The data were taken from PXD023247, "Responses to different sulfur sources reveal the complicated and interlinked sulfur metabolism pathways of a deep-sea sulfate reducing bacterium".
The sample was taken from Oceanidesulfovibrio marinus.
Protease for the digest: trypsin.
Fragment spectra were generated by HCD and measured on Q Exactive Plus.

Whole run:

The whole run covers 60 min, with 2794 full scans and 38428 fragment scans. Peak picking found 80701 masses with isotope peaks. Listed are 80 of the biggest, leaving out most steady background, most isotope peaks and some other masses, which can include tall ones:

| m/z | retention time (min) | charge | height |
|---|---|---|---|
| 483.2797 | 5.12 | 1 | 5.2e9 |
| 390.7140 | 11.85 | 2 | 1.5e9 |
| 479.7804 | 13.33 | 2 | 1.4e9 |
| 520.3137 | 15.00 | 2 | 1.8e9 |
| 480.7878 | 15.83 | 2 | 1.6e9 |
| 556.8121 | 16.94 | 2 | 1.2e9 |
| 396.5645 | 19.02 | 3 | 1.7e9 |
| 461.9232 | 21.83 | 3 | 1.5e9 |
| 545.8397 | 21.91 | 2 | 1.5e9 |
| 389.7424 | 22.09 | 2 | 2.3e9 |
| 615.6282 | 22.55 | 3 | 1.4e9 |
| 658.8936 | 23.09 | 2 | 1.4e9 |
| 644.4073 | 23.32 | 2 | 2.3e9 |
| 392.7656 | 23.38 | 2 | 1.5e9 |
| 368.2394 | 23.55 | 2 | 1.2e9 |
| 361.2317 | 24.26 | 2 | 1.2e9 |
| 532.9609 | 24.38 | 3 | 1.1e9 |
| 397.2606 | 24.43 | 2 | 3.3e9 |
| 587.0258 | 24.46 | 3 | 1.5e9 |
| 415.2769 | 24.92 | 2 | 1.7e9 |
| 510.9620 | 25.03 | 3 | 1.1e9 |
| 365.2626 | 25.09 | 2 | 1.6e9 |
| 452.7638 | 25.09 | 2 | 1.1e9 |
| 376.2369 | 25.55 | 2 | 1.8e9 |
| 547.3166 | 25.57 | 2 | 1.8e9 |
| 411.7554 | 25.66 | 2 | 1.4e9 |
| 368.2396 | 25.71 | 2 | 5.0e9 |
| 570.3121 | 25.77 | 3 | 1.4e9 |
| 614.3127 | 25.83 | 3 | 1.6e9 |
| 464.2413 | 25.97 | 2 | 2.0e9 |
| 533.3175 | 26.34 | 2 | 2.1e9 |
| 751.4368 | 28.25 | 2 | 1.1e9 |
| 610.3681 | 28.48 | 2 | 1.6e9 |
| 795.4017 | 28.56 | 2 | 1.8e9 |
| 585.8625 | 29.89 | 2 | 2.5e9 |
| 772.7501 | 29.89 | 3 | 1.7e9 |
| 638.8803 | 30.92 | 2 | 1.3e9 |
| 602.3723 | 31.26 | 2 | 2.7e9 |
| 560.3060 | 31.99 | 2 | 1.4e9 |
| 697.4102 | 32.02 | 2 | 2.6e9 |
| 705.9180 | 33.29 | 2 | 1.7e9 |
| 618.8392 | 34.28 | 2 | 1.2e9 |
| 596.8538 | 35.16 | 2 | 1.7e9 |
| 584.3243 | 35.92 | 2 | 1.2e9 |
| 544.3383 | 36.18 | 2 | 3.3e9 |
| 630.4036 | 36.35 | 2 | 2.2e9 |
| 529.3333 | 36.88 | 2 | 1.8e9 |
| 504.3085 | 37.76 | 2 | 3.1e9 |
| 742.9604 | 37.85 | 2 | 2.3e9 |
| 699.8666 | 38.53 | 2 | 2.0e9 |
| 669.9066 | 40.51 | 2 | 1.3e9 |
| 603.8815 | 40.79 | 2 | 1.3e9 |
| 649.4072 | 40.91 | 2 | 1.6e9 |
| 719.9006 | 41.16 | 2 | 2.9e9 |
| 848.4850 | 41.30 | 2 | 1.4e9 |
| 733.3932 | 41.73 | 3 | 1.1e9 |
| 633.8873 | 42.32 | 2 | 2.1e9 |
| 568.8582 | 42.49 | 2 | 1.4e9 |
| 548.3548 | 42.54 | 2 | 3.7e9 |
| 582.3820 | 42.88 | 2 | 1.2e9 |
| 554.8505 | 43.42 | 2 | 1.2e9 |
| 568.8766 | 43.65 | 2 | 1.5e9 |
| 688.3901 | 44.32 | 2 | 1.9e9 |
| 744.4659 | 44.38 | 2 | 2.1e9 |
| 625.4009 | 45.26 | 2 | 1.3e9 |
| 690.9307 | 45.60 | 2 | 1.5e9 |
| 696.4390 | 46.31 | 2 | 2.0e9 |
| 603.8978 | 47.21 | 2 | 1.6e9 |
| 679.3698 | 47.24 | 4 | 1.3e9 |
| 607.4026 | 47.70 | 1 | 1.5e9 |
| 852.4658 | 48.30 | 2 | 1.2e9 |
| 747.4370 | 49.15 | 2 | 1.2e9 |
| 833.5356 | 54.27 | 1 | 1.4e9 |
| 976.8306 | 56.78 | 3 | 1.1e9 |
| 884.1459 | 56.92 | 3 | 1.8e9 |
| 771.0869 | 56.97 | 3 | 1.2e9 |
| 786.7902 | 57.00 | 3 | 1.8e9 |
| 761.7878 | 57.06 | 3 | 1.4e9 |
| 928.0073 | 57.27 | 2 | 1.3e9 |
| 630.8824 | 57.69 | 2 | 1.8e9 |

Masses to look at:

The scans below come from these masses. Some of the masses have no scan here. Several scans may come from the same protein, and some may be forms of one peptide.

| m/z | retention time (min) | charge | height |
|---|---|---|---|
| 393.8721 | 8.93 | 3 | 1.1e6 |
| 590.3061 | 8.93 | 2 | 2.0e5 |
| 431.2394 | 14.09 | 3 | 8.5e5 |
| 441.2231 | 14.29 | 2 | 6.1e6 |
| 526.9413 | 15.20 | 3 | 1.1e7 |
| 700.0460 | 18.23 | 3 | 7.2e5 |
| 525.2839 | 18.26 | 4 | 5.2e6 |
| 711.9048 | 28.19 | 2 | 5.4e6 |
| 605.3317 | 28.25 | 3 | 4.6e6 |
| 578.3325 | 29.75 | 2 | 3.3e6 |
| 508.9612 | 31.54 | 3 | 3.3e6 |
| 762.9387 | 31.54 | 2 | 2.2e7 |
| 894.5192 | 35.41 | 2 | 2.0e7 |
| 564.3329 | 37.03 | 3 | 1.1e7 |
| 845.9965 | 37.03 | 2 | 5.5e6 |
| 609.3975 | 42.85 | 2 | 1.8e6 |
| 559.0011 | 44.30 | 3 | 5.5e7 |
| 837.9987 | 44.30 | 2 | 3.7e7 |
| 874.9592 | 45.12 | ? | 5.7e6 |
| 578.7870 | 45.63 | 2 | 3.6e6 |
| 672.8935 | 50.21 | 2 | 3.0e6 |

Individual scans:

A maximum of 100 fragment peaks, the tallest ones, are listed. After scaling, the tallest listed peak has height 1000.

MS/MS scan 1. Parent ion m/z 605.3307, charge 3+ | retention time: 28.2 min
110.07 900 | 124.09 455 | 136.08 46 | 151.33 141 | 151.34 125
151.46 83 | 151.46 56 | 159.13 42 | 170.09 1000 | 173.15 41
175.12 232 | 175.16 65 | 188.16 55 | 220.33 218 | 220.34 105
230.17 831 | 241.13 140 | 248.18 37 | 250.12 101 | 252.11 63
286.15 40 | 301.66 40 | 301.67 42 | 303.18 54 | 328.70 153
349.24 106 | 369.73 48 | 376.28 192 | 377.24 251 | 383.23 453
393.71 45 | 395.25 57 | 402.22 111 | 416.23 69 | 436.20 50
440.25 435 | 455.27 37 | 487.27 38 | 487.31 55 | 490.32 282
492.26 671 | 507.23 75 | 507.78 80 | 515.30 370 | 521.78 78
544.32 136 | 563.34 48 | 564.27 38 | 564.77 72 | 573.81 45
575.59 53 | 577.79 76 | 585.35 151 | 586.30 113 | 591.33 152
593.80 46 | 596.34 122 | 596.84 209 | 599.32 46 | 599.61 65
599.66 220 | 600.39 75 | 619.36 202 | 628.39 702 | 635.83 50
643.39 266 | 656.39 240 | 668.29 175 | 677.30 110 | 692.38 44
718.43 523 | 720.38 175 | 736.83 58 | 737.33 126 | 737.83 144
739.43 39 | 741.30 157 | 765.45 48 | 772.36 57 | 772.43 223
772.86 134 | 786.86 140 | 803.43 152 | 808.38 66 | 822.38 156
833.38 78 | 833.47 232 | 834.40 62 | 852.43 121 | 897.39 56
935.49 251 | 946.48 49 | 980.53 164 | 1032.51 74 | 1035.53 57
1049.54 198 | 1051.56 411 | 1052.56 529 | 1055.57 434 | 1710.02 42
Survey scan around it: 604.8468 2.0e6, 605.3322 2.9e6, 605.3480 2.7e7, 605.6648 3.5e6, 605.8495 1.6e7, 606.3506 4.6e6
Hits:
- (+229.16)-EGVIHNYEVQLQR (very high, 99%)
From: histidine kinase (DQK91_11660, A0A6P1ZGB9)
Peak labels:
175.12  y1
303.18  y2
544.32  y4
643.39  y5
772.43  y6
935.49  y7
1049.54  y8
593.80  y9(2+)
416.23  b2
515.30  b3
628.39  b4
765.45  b5
383.23  b5(2+)
440.25  b6(2+)
521.78  b7(2+)
586.30  b8(2+)
635.83  b9(2+)
286.15  y2-17
1032.51  y8-17
577.79  b8-17(2+)
487.31  a3
600.39  a4
599.32  p-18(3+)
599.66  p-17(3+)
110.07  imm. H
136.08  imm. Y
230.17  cleaved tag
Likely co-fragmented peptide: (+229.16)-LGANAM(+15.99)LGVSM(+15.99)ATC(+57.02)R, charge 3, m/z 604.97; its peaks: y3 436.20, y4 507.23, b4 585.35, b5 656.39, y6 741.30, b6 803.43, y8 897.39

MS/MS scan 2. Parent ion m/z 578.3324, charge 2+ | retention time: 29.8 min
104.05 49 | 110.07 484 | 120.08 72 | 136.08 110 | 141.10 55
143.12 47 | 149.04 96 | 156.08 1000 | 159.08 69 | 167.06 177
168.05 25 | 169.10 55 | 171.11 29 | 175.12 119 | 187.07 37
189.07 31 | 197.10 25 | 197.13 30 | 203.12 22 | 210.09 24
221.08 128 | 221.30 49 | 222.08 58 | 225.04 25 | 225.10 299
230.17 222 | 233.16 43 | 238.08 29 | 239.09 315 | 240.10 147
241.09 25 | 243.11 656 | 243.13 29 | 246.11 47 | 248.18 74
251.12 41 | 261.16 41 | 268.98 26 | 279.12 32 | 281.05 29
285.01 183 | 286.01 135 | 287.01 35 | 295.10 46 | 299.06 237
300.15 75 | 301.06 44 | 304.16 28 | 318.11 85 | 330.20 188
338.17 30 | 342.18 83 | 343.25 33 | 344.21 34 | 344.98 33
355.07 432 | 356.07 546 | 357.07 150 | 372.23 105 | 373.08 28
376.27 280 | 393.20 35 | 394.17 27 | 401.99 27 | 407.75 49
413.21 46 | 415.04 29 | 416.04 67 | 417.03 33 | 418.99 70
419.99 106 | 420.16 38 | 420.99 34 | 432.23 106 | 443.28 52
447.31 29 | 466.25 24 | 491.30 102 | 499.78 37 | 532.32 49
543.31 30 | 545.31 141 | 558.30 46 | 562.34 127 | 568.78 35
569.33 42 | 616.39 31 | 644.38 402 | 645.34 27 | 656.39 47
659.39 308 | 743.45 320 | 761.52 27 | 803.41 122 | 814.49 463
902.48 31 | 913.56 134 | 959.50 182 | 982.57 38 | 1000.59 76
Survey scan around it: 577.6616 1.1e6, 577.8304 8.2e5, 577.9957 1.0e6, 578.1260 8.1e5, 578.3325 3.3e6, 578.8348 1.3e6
Hits:
- (+229.16)-SDLVVAVSH (very high, 99%)
From: Uncharacterized protein (DQK91_20850, A0A6P1ZBG6)
Peak labels:
156.08  y1
243.11  y2
342.18  y3
413.21  y4
432.23  b2
545.31  b3
644.38  b4
743.45  b5
814.49  b6
913.56  b7
1000.59  b8
225.10  y2-18
982.57  b8-18
616.39  a4
569.33  p-18(2+)
110.07  imm. H
230.17  cleaved tag

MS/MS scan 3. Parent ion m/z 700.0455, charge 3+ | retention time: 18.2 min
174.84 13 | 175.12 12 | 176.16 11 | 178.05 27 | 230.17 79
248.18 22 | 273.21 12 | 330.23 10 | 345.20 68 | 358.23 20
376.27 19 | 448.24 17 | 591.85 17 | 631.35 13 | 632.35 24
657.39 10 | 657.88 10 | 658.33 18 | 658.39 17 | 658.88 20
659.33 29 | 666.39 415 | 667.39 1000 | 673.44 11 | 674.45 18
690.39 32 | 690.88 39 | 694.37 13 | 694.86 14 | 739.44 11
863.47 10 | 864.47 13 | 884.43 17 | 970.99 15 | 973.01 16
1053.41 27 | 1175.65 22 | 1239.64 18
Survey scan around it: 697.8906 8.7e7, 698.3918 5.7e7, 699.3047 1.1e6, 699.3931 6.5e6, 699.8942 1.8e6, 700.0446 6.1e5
Hits:
- (+229.16)-SFEAHDK(+229.16)DGNYK(+229.16) (high, 90%)
From: DUF6844 domain-containing protein (E8L03_15725, A0ABX6NI89)
Peak labels:
376.27  y1
591.85  y6(2+)
694.86  b8(2+)
694.37  p-17(3+)
230.17  cleaved tag

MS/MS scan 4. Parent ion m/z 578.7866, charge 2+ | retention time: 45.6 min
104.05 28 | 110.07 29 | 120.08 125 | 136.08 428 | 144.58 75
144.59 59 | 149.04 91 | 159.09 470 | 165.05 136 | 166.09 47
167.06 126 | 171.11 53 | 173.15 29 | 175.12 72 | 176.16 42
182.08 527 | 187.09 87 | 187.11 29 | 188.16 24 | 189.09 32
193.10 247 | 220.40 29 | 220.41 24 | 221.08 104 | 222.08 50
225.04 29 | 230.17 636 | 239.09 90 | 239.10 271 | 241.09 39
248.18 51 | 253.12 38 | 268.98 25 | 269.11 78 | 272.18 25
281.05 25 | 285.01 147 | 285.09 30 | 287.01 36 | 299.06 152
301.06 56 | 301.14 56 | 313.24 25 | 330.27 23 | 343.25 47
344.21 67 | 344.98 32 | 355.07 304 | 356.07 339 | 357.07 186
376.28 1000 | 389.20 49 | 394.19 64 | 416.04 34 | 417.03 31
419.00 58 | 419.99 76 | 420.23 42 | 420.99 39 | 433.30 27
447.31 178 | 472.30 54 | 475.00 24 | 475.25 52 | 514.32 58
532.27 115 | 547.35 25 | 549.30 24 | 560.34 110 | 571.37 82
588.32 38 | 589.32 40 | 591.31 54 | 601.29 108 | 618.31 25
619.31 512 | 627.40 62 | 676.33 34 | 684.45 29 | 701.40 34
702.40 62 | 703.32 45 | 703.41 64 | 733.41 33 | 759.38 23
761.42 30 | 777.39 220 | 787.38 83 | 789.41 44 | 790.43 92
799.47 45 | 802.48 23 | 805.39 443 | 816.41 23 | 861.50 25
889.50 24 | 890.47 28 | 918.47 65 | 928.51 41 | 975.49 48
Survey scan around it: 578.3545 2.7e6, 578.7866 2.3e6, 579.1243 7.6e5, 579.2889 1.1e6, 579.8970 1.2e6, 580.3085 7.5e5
Hits:
- (+229.16)-NMGSWIGY (very high, 99%)
From: Uncharacterized protein (E8L03_06655, A0ABX6NFT3)
Peak labels:
182.08  y1
239.10  y2
344.21  b1
475.25  b2
532.27  b3
619.31  b4
805.39  b5
918.47  b6
975.49  b7
601.29  b4-18
787.38  b5-18
591.31  a4
777.39  a5
890.47  a6
104.05  imm. M
136.08  imm. Y
159.09  imm. W
230.17  cleaved tag

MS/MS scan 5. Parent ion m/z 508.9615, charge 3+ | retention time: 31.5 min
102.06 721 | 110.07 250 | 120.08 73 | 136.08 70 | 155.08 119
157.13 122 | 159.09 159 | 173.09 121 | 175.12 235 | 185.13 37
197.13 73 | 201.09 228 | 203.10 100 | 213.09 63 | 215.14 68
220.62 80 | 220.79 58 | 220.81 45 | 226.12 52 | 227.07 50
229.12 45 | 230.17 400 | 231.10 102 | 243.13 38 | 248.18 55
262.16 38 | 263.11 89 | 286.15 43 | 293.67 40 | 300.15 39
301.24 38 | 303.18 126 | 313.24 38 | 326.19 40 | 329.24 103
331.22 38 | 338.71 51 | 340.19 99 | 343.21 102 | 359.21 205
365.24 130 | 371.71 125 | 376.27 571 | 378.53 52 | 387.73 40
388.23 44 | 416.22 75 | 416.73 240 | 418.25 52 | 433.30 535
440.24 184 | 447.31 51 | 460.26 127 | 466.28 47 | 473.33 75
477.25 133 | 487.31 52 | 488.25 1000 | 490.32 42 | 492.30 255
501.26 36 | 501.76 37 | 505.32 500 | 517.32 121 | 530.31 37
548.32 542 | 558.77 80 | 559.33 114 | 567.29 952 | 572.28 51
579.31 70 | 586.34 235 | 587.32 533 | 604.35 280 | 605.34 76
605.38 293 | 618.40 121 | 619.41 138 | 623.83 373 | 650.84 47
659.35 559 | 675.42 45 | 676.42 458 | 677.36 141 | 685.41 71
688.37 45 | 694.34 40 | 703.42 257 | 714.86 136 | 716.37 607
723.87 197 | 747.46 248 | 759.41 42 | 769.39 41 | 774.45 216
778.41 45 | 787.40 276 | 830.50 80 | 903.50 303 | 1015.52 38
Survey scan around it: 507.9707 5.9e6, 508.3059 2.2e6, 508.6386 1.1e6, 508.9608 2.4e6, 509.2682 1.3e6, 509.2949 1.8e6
Hits:
- (+229.16)-VYIAATEDGK(+229.16) (very high, 99%)
From: Uncharacterized protein (E8L03_06655, A0ABX6NFT3)
Peak labels:
376.27  y1
433.30  y2
548.32  y3
677.36  y4
778.41  y5
329.24  b1
492.30  b2
605.38  b3
676.42  b4
747.46  b5
530.31  y3-18
659.35  y4-18
416.22  y6-18(2+)
830.50  b6-18
301.24  a1
102.06  imm. E
136.08  imm. Y
230.17  cleaved tag
Likely co-fragmented peptide: (+229.16)-STVSVAEIEK(+229.16), charge 3, m/z 507.64; its peaks: b2 418.25, y2 505.32, b3 517.32, b4 604.35, y3 618.40, b5 703.42, b6 774.45, b7 903.50

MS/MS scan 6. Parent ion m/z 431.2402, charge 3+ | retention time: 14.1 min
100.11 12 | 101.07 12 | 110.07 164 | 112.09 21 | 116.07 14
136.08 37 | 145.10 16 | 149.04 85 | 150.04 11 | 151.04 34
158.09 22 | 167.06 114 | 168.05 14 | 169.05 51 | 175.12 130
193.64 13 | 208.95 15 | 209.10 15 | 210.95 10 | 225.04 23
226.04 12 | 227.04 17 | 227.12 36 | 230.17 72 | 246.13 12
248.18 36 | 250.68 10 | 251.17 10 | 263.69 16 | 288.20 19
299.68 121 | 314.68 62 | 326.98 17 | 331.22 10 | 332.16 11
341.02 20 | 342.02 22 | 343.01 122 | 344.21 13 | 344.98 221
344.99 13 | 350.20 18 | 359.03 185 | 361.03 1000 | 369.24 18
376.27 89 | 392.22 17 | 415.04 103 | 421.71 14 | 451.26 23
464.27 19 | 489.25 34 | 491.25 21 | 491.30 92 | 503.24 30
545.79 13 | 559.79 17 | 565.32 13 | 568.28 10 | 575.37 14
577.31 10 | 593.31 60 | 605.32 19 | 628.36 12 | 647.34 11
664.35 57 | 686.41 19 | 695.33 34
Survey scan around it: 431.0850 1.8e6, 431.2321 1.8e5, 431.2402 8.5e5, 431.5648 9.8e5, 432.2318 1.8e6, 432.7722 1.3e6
Hits:
- (+229.16)-SFEAHDK(+229.16) (very high, 99%)
From: DUF6844 domain-containing protein (E8L03_15725, A0ABX6NI89)
Peak labels:
376.27  y1
491.30  y2
628.36  y3
314.68  y3(2+)
350.20  y4(2+)
464.27  b2
593.31  b3
664.35  b4
565.32  a3
110.07  imm. H
230.17  cleaved tag

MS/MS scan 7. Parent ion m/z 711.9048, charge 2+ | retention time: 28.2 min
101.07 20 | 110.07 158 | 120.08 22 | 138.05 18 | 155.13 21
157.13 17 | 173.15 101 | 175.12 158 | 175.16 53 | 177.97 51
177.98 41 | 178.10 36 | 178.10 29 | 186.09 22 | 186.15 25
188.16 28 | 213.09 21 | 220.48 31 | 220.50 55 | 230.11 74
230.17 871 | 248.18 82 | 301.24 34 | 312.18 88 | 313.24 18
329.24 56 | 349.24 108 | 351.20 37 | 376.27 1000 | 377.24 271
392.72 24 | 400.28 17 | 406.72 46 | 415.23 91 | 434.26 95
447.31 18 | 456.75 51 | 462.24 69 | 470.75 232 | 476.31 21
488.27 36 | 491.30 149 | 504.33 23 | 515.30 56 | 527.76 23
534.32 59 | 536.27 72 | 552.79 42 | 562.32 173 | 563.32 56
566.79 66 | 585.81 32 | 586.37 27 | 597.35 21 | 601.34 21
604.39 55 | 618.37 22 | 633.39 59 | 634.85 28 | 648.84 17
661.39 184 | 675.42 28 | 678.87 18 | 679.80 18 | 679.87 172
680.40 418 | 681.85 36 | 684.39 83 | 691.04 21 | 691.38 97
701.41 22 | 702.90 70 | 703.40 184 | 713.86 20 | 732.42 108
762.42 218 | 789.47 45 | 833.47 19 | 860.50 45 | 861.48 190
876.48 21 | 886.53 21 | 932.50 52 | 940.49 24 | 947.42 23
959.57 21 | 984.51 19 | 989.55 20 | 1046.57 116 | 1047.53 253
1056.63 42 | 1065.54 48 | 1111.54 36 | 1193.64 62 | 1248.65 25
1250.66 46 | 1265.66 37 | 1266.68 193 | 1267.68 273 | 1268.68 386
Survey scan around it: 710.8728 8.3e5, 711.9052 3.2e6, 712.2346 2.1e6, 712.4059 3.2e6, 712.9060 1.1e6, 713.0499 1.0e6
Hits:
- (+229.16)-FGQVAEADK(+229.16) (very high, 99%)
From: Winged helix-turn-helix domain-containing protein (E8L03_01885, A0ABX6NAY9)
Peak labels:
376.27  y1
491.30  y2
691.38  y4
762.42  y5
989.55  y7
1046.57  y8
377.24  b1
434.26  b2
562.32  b3
661.39  b4
732.42  b5
932.50  b7
1047.53  b8
349.24  a1
534.32  a3
633.39  a4
702.90  p-18(2+)
703.40  p-17(2+)
101.07  imm. Q
120.08  imm. F
230.17  cleaved tag

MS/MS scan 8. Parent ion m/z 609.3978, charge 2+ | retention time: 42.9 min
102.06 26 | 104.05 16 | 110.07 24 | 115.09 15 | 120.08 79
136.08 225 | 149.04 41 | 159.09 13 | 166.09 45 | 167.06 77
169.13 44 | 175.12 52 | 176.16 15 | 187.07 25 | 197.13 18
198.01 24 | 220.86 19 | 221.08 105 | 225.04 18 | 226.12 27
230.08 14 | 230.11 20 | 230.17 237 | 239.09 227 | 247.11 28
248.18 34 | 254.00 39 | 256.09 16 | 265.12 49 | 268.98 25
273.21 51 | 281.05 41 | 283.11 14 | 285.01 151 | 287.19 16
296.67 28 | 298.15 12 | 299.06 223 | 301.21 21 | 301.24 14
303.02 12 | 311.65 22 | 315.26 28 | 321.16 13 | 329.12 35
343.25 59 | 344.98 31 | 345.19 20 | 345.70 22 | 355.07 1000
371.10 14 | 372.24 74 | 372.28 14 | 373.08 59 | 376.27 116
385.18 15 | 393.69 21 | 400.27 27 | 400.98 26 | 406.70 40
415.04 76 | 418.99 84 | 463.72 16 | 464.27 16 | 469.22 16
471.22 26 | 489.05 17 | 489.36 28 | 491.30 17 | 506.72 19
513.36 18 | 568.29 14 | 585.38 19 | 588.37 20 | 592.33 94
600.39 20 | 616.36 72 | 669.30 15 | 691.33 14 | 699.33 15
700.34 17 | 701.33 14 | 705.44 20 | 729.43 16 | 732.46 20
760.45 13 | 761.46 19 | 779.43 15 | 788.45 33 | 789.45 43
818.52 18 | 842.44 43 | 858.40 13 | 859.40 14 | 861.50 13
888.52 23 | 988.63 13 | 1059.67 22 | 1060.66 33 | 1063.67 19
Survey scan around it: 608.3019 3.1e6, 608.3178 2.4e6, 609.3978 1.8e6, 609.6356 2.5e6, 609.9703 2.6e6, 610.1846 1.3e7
Hits:
- (+229.16)-GLLSELK(+229.16) (high, 90%)
From: Molybdopterin-guanine dinucleotide biosynthesis protein MobB (DQK91_14545, A0A6P1ZEX9)
Peak labels:
376.27  y1
489.36  y2
705.44  y4
818.52  y5
287.19  b1
400.27  b2
513.36  b3
600.39  b4
729.43  b5
372.28  a2
102.06  imm. E
230.17  cleaved tag

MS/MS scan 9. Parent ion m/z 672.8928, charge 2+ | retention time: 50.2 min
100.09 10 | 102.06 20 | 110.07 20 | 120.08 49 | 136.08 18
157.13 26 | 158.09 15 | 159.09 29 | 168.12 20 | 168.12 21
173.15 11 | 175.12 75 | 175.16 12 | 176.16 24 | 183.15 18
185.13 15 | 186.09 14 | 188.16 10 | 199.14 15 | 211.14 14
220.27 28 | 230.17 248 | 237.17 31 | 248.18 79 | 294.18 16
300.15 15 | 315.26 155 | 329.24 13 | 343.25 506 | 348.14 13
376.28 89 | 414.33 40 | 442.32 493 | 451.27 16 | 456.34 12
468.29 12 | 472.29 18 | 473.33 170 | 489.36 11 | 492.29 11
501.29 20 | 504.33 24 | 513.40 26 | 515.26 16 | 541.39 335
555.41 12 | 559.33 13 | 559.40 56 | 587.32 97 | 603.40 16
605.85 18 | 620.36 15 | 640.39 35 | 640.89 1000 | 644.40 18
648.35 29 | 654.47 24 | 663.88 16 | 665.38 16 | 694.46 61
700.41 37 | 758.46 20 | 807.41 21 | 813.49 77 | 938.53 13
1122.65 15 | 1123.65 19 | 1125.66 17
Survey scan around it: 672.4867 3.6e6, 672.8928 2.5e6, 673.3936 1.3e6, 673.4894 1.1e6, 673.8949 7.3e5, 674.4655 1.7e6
Hits:
- (+229.16)-LEDLLPLM(+15.99)R (very high, 99%)
From: Molybdopterin-guanine dinucleotide biosynthesis protein MobB (DQK91_14545, A0A6P1ZEX9)
Peak labels:
175.12  y1
758.46  y6
343.25  b1
472.29  b2
587.32  b3
700.41  b4
813.49  b5
158.09  y1-17
468.29  y4-64
515.26  y4-17
694.46  y6-64
938.53  y8-64
315.26  a1
559.33  a3
640.89  p-64(2+)
663.88  p-18(2+)
102.06  imm. E
230.17  cleaved tag

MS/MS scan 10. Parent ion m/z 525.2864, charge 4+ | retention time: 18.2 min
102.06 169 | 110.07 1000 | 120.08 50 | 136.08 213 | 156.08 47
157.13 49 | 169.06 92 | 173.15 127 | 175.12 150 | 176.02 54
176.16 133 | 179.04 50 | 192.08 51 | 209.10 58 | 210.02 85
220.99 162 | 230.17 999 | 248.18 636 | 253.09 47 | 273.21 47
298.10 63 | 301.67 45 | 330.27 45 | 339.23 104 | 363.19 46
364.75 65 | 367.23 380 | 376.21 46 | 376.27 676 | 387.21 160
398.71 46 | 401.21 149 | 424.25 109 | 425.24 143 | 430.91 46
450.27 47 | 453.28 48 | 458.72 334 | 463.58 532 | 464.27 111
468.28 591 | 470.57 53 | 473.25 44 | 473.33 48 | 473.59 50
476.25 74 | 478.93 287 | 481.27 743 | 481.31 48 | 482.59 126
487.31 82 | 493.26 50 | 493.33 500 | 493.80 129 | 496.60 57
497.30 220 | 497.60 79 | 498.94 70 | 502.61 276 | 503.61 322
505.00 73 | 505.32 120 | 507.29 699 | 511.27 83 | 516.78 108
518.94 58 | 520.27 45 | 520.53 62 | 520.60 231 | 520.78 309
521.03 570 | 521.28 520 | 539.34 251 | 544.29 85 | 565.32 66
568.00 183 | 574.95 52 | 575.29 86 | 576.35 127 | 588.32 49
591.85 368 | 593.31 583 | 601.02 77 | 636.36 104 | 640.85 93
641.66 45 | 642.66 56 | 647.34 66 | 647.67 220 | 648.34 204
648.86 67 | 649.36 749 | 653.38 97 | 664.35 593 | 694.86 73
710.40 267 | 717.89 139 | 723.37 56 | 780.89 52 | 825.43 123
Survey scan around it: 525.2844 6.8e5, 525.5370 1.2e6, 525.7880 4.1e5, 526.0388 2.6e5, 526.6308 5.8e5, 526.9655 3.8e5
The same neutral mass as scan 3, in a different charge state and at about the same time. The peaks in common include scan 3's b8(2+), y1 and y6(2+).
Hits:
- (+229.16)-SFEAHDK(+229.16)DGNYK(+229.16) (very high, 99%)
From: DUF6844 domain-containing protein (E8L03_15725, A0ABX6NI89)
Peak labels:
376.27  y1
539.34  y2
653.38  y3
710.40  y4
825.43  y5
591.85  y6(2+)
649.36  y7(2+)
717.89  y8(2+)
478.93  y8(3+)
502.61  y9(3+)
464.27  b2
593.31  b3
664.35  b4
401.21  b5(2+)
458.72  b6(2+)
425.24  b7(3+)
694.86  b8(2+)
463.58  b8(3+)
723.37  b9(2+)
482.59  b9(3+)
520.60  b10(3+)
574.95  b11(3+)
636.36  y3-17
640.85  y7-17(2+)
565.32  a3
520.78  p-18(4+)
521.03  p-17(4+)
209.10  int AH
253.09  int HD
588.32  int DK(+229.16)D
102.06  imm. E
110.07  imm. H
120.08  imm. F
136.08  imm. Y
230.17  cleaved tag
521.28  p-17(4+) iso1
575.29  b11(3+) iso1

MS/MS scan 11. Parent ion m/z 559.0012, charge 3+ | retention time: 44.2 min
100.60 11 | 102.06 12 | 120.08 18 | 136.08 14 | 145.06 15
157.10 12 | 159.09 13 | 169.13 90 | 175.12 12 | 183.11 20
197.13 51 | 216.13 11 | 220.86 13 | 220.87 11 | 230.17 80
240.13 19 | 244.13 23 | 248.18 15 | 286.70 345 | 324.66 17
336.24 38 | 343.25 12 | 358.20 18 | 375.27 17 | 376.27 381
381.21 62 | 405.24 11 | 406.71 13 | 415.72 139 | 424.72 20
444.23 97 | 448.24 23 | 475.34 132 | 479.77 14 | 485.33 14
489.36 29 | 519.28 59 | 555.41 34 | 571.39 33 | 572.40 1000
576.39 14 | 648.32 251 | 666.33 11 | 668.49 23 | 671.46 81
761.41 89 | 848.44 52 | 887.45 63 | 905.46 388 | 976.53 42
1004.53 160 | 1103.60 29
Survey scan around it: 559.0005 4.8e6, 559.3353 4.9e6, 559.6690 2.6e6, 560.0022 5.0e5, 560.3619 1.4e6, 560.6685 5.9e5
Hits:
- (+229.16)-SMAELSGVVPVK(+229.16) (very high, 99%)
From: DUF6844 domain-containing protein (E8L03_15725, A0ABX6NI89)
Peak labels:
376.27  y1
475.34  y2
572.40  y3
286.70  y3(2+)
671.46  y4
336.24  y4(2+)
448.24  b2
519.28  b3
648.32  b4
761.41  b5
848.44  b6
905.46  b7
1004.53  b8
1103.60  b9
887.45  b7-18
976.53  a8
145.06  int SG
157.10  int GV
169.13  int VP-28
197.13  int VP
244.13  int SGV
102.06  imm. E
230.17  cleaved tag

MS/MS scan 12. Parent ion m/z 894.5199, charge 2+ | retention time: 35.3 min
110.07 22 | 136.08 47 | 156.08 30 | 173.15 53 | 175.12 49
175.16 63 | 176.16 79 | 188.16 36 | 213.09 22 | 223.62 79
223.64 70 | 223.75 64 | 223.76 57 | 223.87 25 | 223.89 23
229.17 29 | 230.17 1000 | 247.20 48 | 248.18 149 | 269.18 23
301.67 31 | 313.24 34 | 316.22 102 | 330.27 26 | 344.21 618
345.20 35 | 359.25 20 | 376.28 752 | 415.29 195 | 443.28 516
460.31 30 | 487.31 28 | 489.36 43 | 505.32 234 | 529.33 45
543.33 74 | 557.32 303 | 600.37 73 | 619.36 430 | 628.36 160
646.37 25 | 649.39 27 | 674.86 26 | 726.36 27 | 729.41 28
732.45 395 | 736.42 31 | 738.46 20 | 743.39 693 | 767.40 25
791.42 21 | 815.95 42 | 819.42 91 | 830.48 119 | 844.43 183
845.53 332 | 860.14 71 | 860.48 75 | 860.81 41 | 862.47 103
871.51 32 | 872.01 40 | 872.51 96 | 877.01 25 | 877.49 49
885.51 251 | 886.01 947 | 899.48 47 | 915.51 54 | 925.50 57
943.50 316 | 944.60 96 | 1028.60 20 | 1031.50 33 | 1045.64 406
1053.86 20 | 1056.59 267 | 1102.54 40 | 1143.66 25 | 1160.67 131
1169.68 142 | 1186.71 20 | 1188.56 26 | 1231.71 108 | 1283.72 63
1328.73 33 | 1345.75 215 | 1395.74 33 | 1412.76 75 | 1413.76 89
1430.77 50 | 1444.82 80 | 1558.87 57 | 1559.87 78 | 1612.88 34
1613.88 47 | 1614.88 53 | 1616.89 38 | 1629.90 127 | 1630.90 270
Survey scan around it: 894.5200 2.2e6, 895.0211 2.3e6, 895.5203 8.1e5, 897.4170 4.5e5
Hits:
- (+229.16)-NVNADTVILNEK(+229.16) (very high, 99%)
From: Uncharacterized protein (DQK91_20850, A0A6P1ZBG6)
Peak labels:
376.28  y1
505.32  y2
619.36  y3
732.45  y4
845.53  y5
944.60  y6
1045.64  y7
1160.67  y8
1231.71  y9
1345.75  y10
1444.82  y11
344.21  b1
443.28  b2
557.32  b3
628.36  b4
743.39  b5
844.43  b6
943.50  b7
1056.59  b8
1169.68  b9
1283.72  b10
1412.76  b11
359.25  y1-17
487.31  y2-18
1328.73  y10-17
726.36  b5-17
925.50  b7-18
1395.74  b11-17
316.22  a1
415.29  a2
529.33  a3
600.37  a4
915.51  a7
885.51  p-18(2+)
886.01  p-17(2+)
230.17  cleaved tag
1413.76  b11 iso1

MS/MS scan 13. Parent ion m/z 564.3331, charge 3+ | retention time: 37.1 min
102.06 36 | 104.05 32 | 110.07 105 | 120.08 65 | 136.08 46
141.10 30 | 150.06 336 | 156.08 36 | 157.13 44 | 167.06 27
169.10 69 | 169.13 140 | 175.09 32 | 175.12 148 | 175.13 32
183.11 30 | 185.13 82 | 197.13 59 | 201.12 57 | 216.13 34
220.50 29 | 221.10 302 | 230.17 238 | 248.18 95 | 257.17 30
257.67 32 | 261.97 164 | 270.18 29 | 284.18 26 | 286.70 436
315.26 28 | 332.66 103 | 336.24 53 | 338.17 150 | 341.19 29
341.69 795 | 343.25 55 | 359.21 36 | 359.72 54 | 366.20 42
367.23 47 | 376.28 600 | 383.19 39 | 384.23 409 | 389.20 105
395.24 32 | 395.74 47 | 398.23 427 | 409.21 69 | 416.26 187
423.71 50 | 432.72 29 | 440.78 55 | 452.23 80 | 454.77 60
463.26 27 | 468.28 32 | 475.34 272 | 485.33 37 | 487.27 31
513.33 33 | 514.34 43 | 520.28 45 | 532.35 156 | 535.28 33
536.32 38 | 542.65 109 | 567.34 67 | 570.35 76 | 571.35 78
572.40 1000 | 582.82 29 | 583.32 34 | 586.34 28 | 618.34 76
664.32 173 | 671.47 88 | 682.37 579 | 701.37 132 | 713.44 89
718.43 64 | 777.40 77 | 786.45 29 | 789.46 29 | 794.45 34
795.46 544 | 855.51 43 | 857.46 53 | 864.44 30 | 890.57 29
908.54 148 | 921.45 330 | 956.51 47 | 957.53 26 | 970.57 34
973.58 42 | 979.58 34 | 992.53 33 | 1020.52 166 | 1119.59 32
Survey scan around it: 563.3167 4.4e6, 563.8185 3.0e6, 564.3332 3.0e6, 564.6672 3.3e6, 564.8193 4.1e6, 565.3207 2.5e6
Against scan 11, this peptide measures about 16.00 Da heavier. Shared peaks include scan 11's y1, y2, y3, y3(2+), y4 and y4(2+). Moved by the same mass: that scan's b3 to 535.28, b4 to 664.32, b5 to 777.40, b6 to 864.44, b7 to 921.45.
Hits:
- (+229.16)-SM(+15.99)AELSGVVPVK(+229.16) (very high, 99%)
From: DUF6844 domain-containing protein (E8L03_15725, A0ABX6NI89)
Peak labels:
376.28  y1
475.34  y2
572.40  y3
286.70  y3(2+)
671.47  y4
336.24  y4(2+)
514.34  y8(2+)
535.28  b3
664.32  b4
777.40  b5
864.44  b6
921.45  b7
1020.52  b8
1119.59  b9
857.46  b7-64
992.53  a8
102.06  imm. E
104.05  imm. M
230.17  cleaved tag

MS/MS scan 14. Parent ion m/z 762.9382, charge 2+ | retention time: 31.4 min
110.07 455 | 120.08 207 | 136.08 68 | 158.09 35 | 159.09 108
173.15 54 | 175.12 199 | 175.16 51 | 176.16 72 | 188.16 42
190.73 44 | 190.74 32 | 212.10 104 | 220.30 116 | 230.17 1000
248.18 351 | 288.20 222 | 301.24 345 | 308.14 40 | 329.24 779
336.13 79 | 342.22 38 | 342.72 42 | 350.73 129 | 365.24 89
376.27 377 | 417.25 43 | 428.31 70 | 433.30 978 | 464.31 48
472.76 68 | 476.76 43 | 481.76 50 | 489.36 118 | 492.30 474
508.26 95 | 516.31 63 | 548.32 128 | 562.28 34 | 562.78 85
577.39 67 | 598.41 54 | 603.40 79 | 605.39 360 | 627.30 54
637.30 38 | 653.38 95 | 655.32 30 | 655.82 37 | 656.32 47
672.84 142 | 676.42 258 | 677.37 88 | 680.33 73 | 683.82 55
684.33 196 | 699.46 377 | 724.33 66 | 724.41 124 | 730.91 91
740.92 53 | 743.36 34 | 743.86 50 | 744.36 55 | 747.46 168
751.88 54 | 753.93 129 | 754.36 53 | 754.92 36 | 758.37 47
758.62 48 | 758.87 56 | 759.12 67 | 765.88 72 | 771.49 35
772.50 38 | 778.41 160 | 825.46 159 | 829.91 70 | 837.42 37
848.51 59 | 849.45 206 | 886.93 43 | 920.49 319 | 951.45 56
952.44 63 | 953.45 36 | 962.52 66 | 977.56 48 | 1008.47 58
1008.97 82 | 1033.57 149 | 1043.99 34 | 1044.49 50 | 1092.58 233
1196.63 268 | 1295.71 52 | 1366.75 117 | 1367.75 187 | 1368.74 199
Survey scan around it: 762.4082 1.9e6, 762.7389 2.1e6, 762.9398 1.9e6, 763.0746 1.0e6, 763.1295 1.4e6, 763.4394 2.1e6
Same neutral mass as scan 5, at another charge and at about the same time. The peaks in common include scan 5's b3, b4, b5, y1, y2, y3, y4 and y5.
Hits:
- (+229.16)-VYIAATEDGK(+229.16) (very high, 99%)
From: Uncharacterized protein (E8L03_06655, A0ABX6NFT3)
Peak labels:
376.27  y1
433.30  y2
548.32  y3
677.37  y4
778.41  y5
849.45  y6
920.49  y7
1033.57  y8
1196.63  y9
329.24  b1
492.30  b2
605.39  b3
676.42  b4
747.46  b5
848.51  b6
977.56  b7
1092.58  b8
301.24  a1
464.31  a2
577.39  a3
753.93  p-18(2+)
136.08  imm. Y
230.17  cleaved tag

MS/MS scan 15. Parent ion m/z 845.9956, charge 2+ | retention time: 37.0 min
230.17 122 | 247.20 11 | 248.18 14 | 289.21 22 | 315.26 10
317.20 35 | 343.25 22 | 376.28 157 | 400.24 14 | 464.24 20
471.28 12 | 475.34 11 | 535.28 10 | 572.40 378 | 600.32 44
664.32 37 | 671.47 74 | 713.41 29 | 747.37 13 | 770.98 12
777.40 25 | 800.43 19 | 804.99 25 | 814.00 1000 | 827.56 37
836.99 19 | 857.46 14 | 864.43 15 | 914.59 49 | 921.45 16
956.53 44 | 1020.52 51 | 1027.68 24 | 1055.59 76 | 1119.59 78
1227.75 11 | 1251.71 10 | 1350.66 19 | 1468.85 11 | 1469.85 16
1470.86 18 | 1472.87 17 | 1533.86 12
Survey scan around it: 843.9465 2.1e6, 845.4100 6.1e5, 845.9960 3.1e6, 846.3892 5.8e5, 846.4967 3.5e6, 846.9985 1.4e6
The same neutral mass as scan 13, in a different charge state and at about the same time. Recurring here: that scan's b6, b7, b8, b9, y1, y2, y3 and y4.
Hits:
- (+229.16)-SM(+15.99)AELSGVVPVK(+229.16) (very high, 99%)
From: DUF6844 domain-containing protein (E8L03_15725, A0ABX6NI89)
Peak labels:
376.28  y1
475.34  y2
572.40  y3
671.47  y4
827.56  y6
914.59  y7
1027.68  y8
1227.75  y10
317.20  b1
464.24  b2
535.28  b3
664.32  b4
777.40  b5
864.43  b6
921.45  b7
1020.52  b8
1119.59  b9
400.24  b2-64
471.28  b3-64
600.32  b4-64
713.41  b5-64
800.43  b6-64
857.46  b7-64
956.53  b8-64
1055.59  b9-64
1251.71  b11-64
289.21  a1
814.00  p-64(2+)
836.99  p-18(2+)
230.17  cleaved tag

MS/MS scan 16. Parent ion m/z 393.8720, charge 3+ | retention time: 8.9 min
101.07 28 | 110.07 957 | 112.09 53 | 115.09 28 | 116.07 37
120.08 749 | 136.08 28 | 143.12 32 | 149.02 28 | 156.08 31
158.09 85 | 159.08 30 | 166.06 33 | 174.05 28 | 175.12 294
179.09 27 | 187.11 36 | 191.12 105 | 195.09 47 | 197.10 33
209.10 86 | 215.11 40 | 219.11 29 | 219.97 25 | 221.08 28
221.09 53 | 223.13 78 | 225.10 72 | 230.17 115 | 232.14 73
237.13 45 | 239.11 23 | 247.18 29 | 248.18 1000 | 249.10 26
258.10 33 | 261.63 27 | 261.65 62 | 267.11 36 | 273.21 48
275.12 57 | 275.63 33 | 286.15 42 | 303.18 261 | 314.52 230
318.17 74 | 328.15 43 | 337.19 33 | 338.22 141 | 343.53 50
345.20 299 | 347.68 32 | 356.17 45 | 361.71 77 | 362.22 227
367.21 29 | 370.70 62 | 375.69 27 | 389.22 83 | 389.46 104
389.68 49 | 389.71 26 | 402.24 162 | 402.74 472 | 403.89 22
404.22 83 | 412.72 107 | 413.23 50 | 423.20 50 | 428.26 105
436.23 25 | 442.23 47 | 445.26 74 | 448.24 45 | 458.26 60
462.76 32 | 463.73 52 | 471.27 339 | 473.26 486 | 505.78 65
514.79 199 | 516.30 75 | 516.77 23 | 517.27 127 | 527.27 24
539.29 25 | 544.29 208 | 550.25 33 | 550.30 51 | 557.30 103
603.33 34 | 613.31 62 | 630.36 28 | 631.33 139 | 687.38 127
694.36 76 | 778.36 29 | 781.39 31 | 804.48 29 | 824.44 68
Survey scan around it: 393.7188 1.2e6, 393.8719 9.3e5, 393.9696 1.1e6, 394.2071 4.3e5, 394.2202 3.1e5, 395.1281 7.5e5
Hits:
- FAHHGLDVAGR (very high, 99%)
From: Molybdopterin-guanine dinucleotide biosynthesis protein MobB (DQK91_14545, A0A6P1ZEX9)
Peak labels:
175.12  y1
232.14  y2
303.18  y3
402.24  y4
517.27  y5
630.36  y6
687.38  y7
824.44  y8
412.72  y8(2+)
516.77  y10(2+)
219.11  b2
356.17  b3
550.25  b5
275.63  b5(2+)
778.36  b7
389.68  b7(2+)
158.09  y1-17
215.11  y2-17
286.15  y3-17
191.12  a2
423.20  int HGLD
110.07  imm. H
112.09  imm. R-17
120.08  imm. F

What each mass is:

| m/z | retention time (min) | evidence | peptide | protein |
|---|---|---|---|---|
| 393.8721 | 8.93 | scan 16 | FAHHGLDVAGR | Molybdopterin-guanine dinucleotide biosynthesis protein MobB (A0A6P1ZEX9) |
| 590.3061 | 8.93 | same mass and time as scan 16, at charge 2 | FAHHGLDVAGR | Molybdopterin-guanine dinucleotide biosynthesis protein MobB (A0A6P1ZEX9) |
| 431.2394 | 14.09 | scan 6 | (+229.16)-SFEAHDK(+229.16) | DUF6844 domain-containing protein (A0ABX6NI89) |
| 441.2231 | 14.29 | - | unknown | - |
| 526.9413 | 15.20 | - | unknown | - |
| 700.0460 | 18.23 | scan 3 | (+229.16)-SFEAHDK(+229.16)DGNYK(+229.16) | DUF6844 domain-containing protein (A0ABX6NI89) |
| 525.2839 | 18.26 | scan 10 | (+229.16)-SFEAHDK(+229.16)DGNYK(+229.16) | DUF6844 domain-containing protein (A0ABX6NI89) |
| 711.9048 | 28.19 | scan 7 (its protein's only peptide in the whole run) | (+229.16)-FGQVAEADK(+229.16) | Winged helix-turn-helix domain-containing protein (A0ABX6NAY9) (rests on one peptide) |
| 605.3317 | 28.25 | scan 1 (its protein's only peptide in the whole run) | (+229.16)-EGVIHNYEVQLQR | histidine kinase (A0A6P1ZGB9) (rests on one peptide) |
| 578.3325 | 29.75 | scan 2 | (+229.16)-SDLVVAVSH | Uncharacterized protein (A0A6P1ZBG6) |
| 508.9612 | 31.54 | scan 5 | (+229.16)-VYIAATEDGK(+229.16) | Uncharacterized protein (A0ABX6NFT3) |
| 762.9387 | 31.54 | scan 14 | (+229.16)-VYIAATEDGK(+229.16) | Uncharacterized protein (A0ABX6NFT3) |
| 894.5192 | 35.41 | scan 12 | (+229.16)-NVNADTVILNEK(+229.16) | Uncharacterized protein (A0A6P1ZBG6) |
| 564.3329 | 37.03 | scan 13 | (+229.16)-SM(+15.99)AELSGVVPVK(+229.16) | DUF6844 domain-containing protein (A0ABX6NI89) |
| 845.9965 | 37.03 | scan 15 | (+229.16)-SM(+15.99)AELSGVVPVK(+229.16) | DUF6844 domain-containing protein (A0ABX6NI89) |
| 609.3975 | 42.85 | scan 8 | (+229.16)-GLLSELK(+229.16) | Molybdopterin-guanine dinucleotide biosynthesis protein MobB (A0A6P1ZEX9) |
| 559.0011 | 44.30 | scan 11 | (+229.16)-SMAELSGVVPVK(+229.16) | DUF6844 domain-containing protein (A0ABX6NI89) |
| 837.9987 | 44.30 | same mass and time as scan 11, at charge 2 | (+229.16)-SMAELSGVVPVK(+229.16) | DUF6844 domain-containing protein (A0ABX6NI89) |
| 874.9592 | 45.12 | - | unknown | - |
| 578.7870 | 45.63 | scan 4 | (+229.16)-NMGSWIGY | Uncharacterized protein (A0ABX6NFT3) |
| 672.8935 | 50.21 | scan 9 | (+229.16)-LEDLLPLM(+15.99)R | Molybdopterin-guanine dinucleotide biosynthesis protein MobB (A0A6P1ZEX9) |

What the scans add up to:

- Scans 2 and 12: 2 peptides of Uncharacterized protein (DQK91_20850, A0A6P1ZBG6). These scans cover residues 122-130 and 203-214 of its 227 residues.
- Scans 3, 6, 10, 11, 13 and 15: 3 peptides of DUF6844 domain-containing protein (E8L03_15725, A0ABX6NI89). These scans cover residues 322-345 of its 581 residues.
- Scans 4, 5 and 14: 2 peptides of Uncharacterized protein (E8L03_06655, A0ABX6NFT3). These scans cover residues 20-29 and 59-66 of its 182 residues.
- Scans 8, 9 and 16: 3 peptides of Molybdopterin-guanine dinucleotide biosynthesis protein MobB (DQK91_14545, A0A6P1ZEX9). These scans cover residues 37-47, 77-85 and 214-220 of its 232 residues.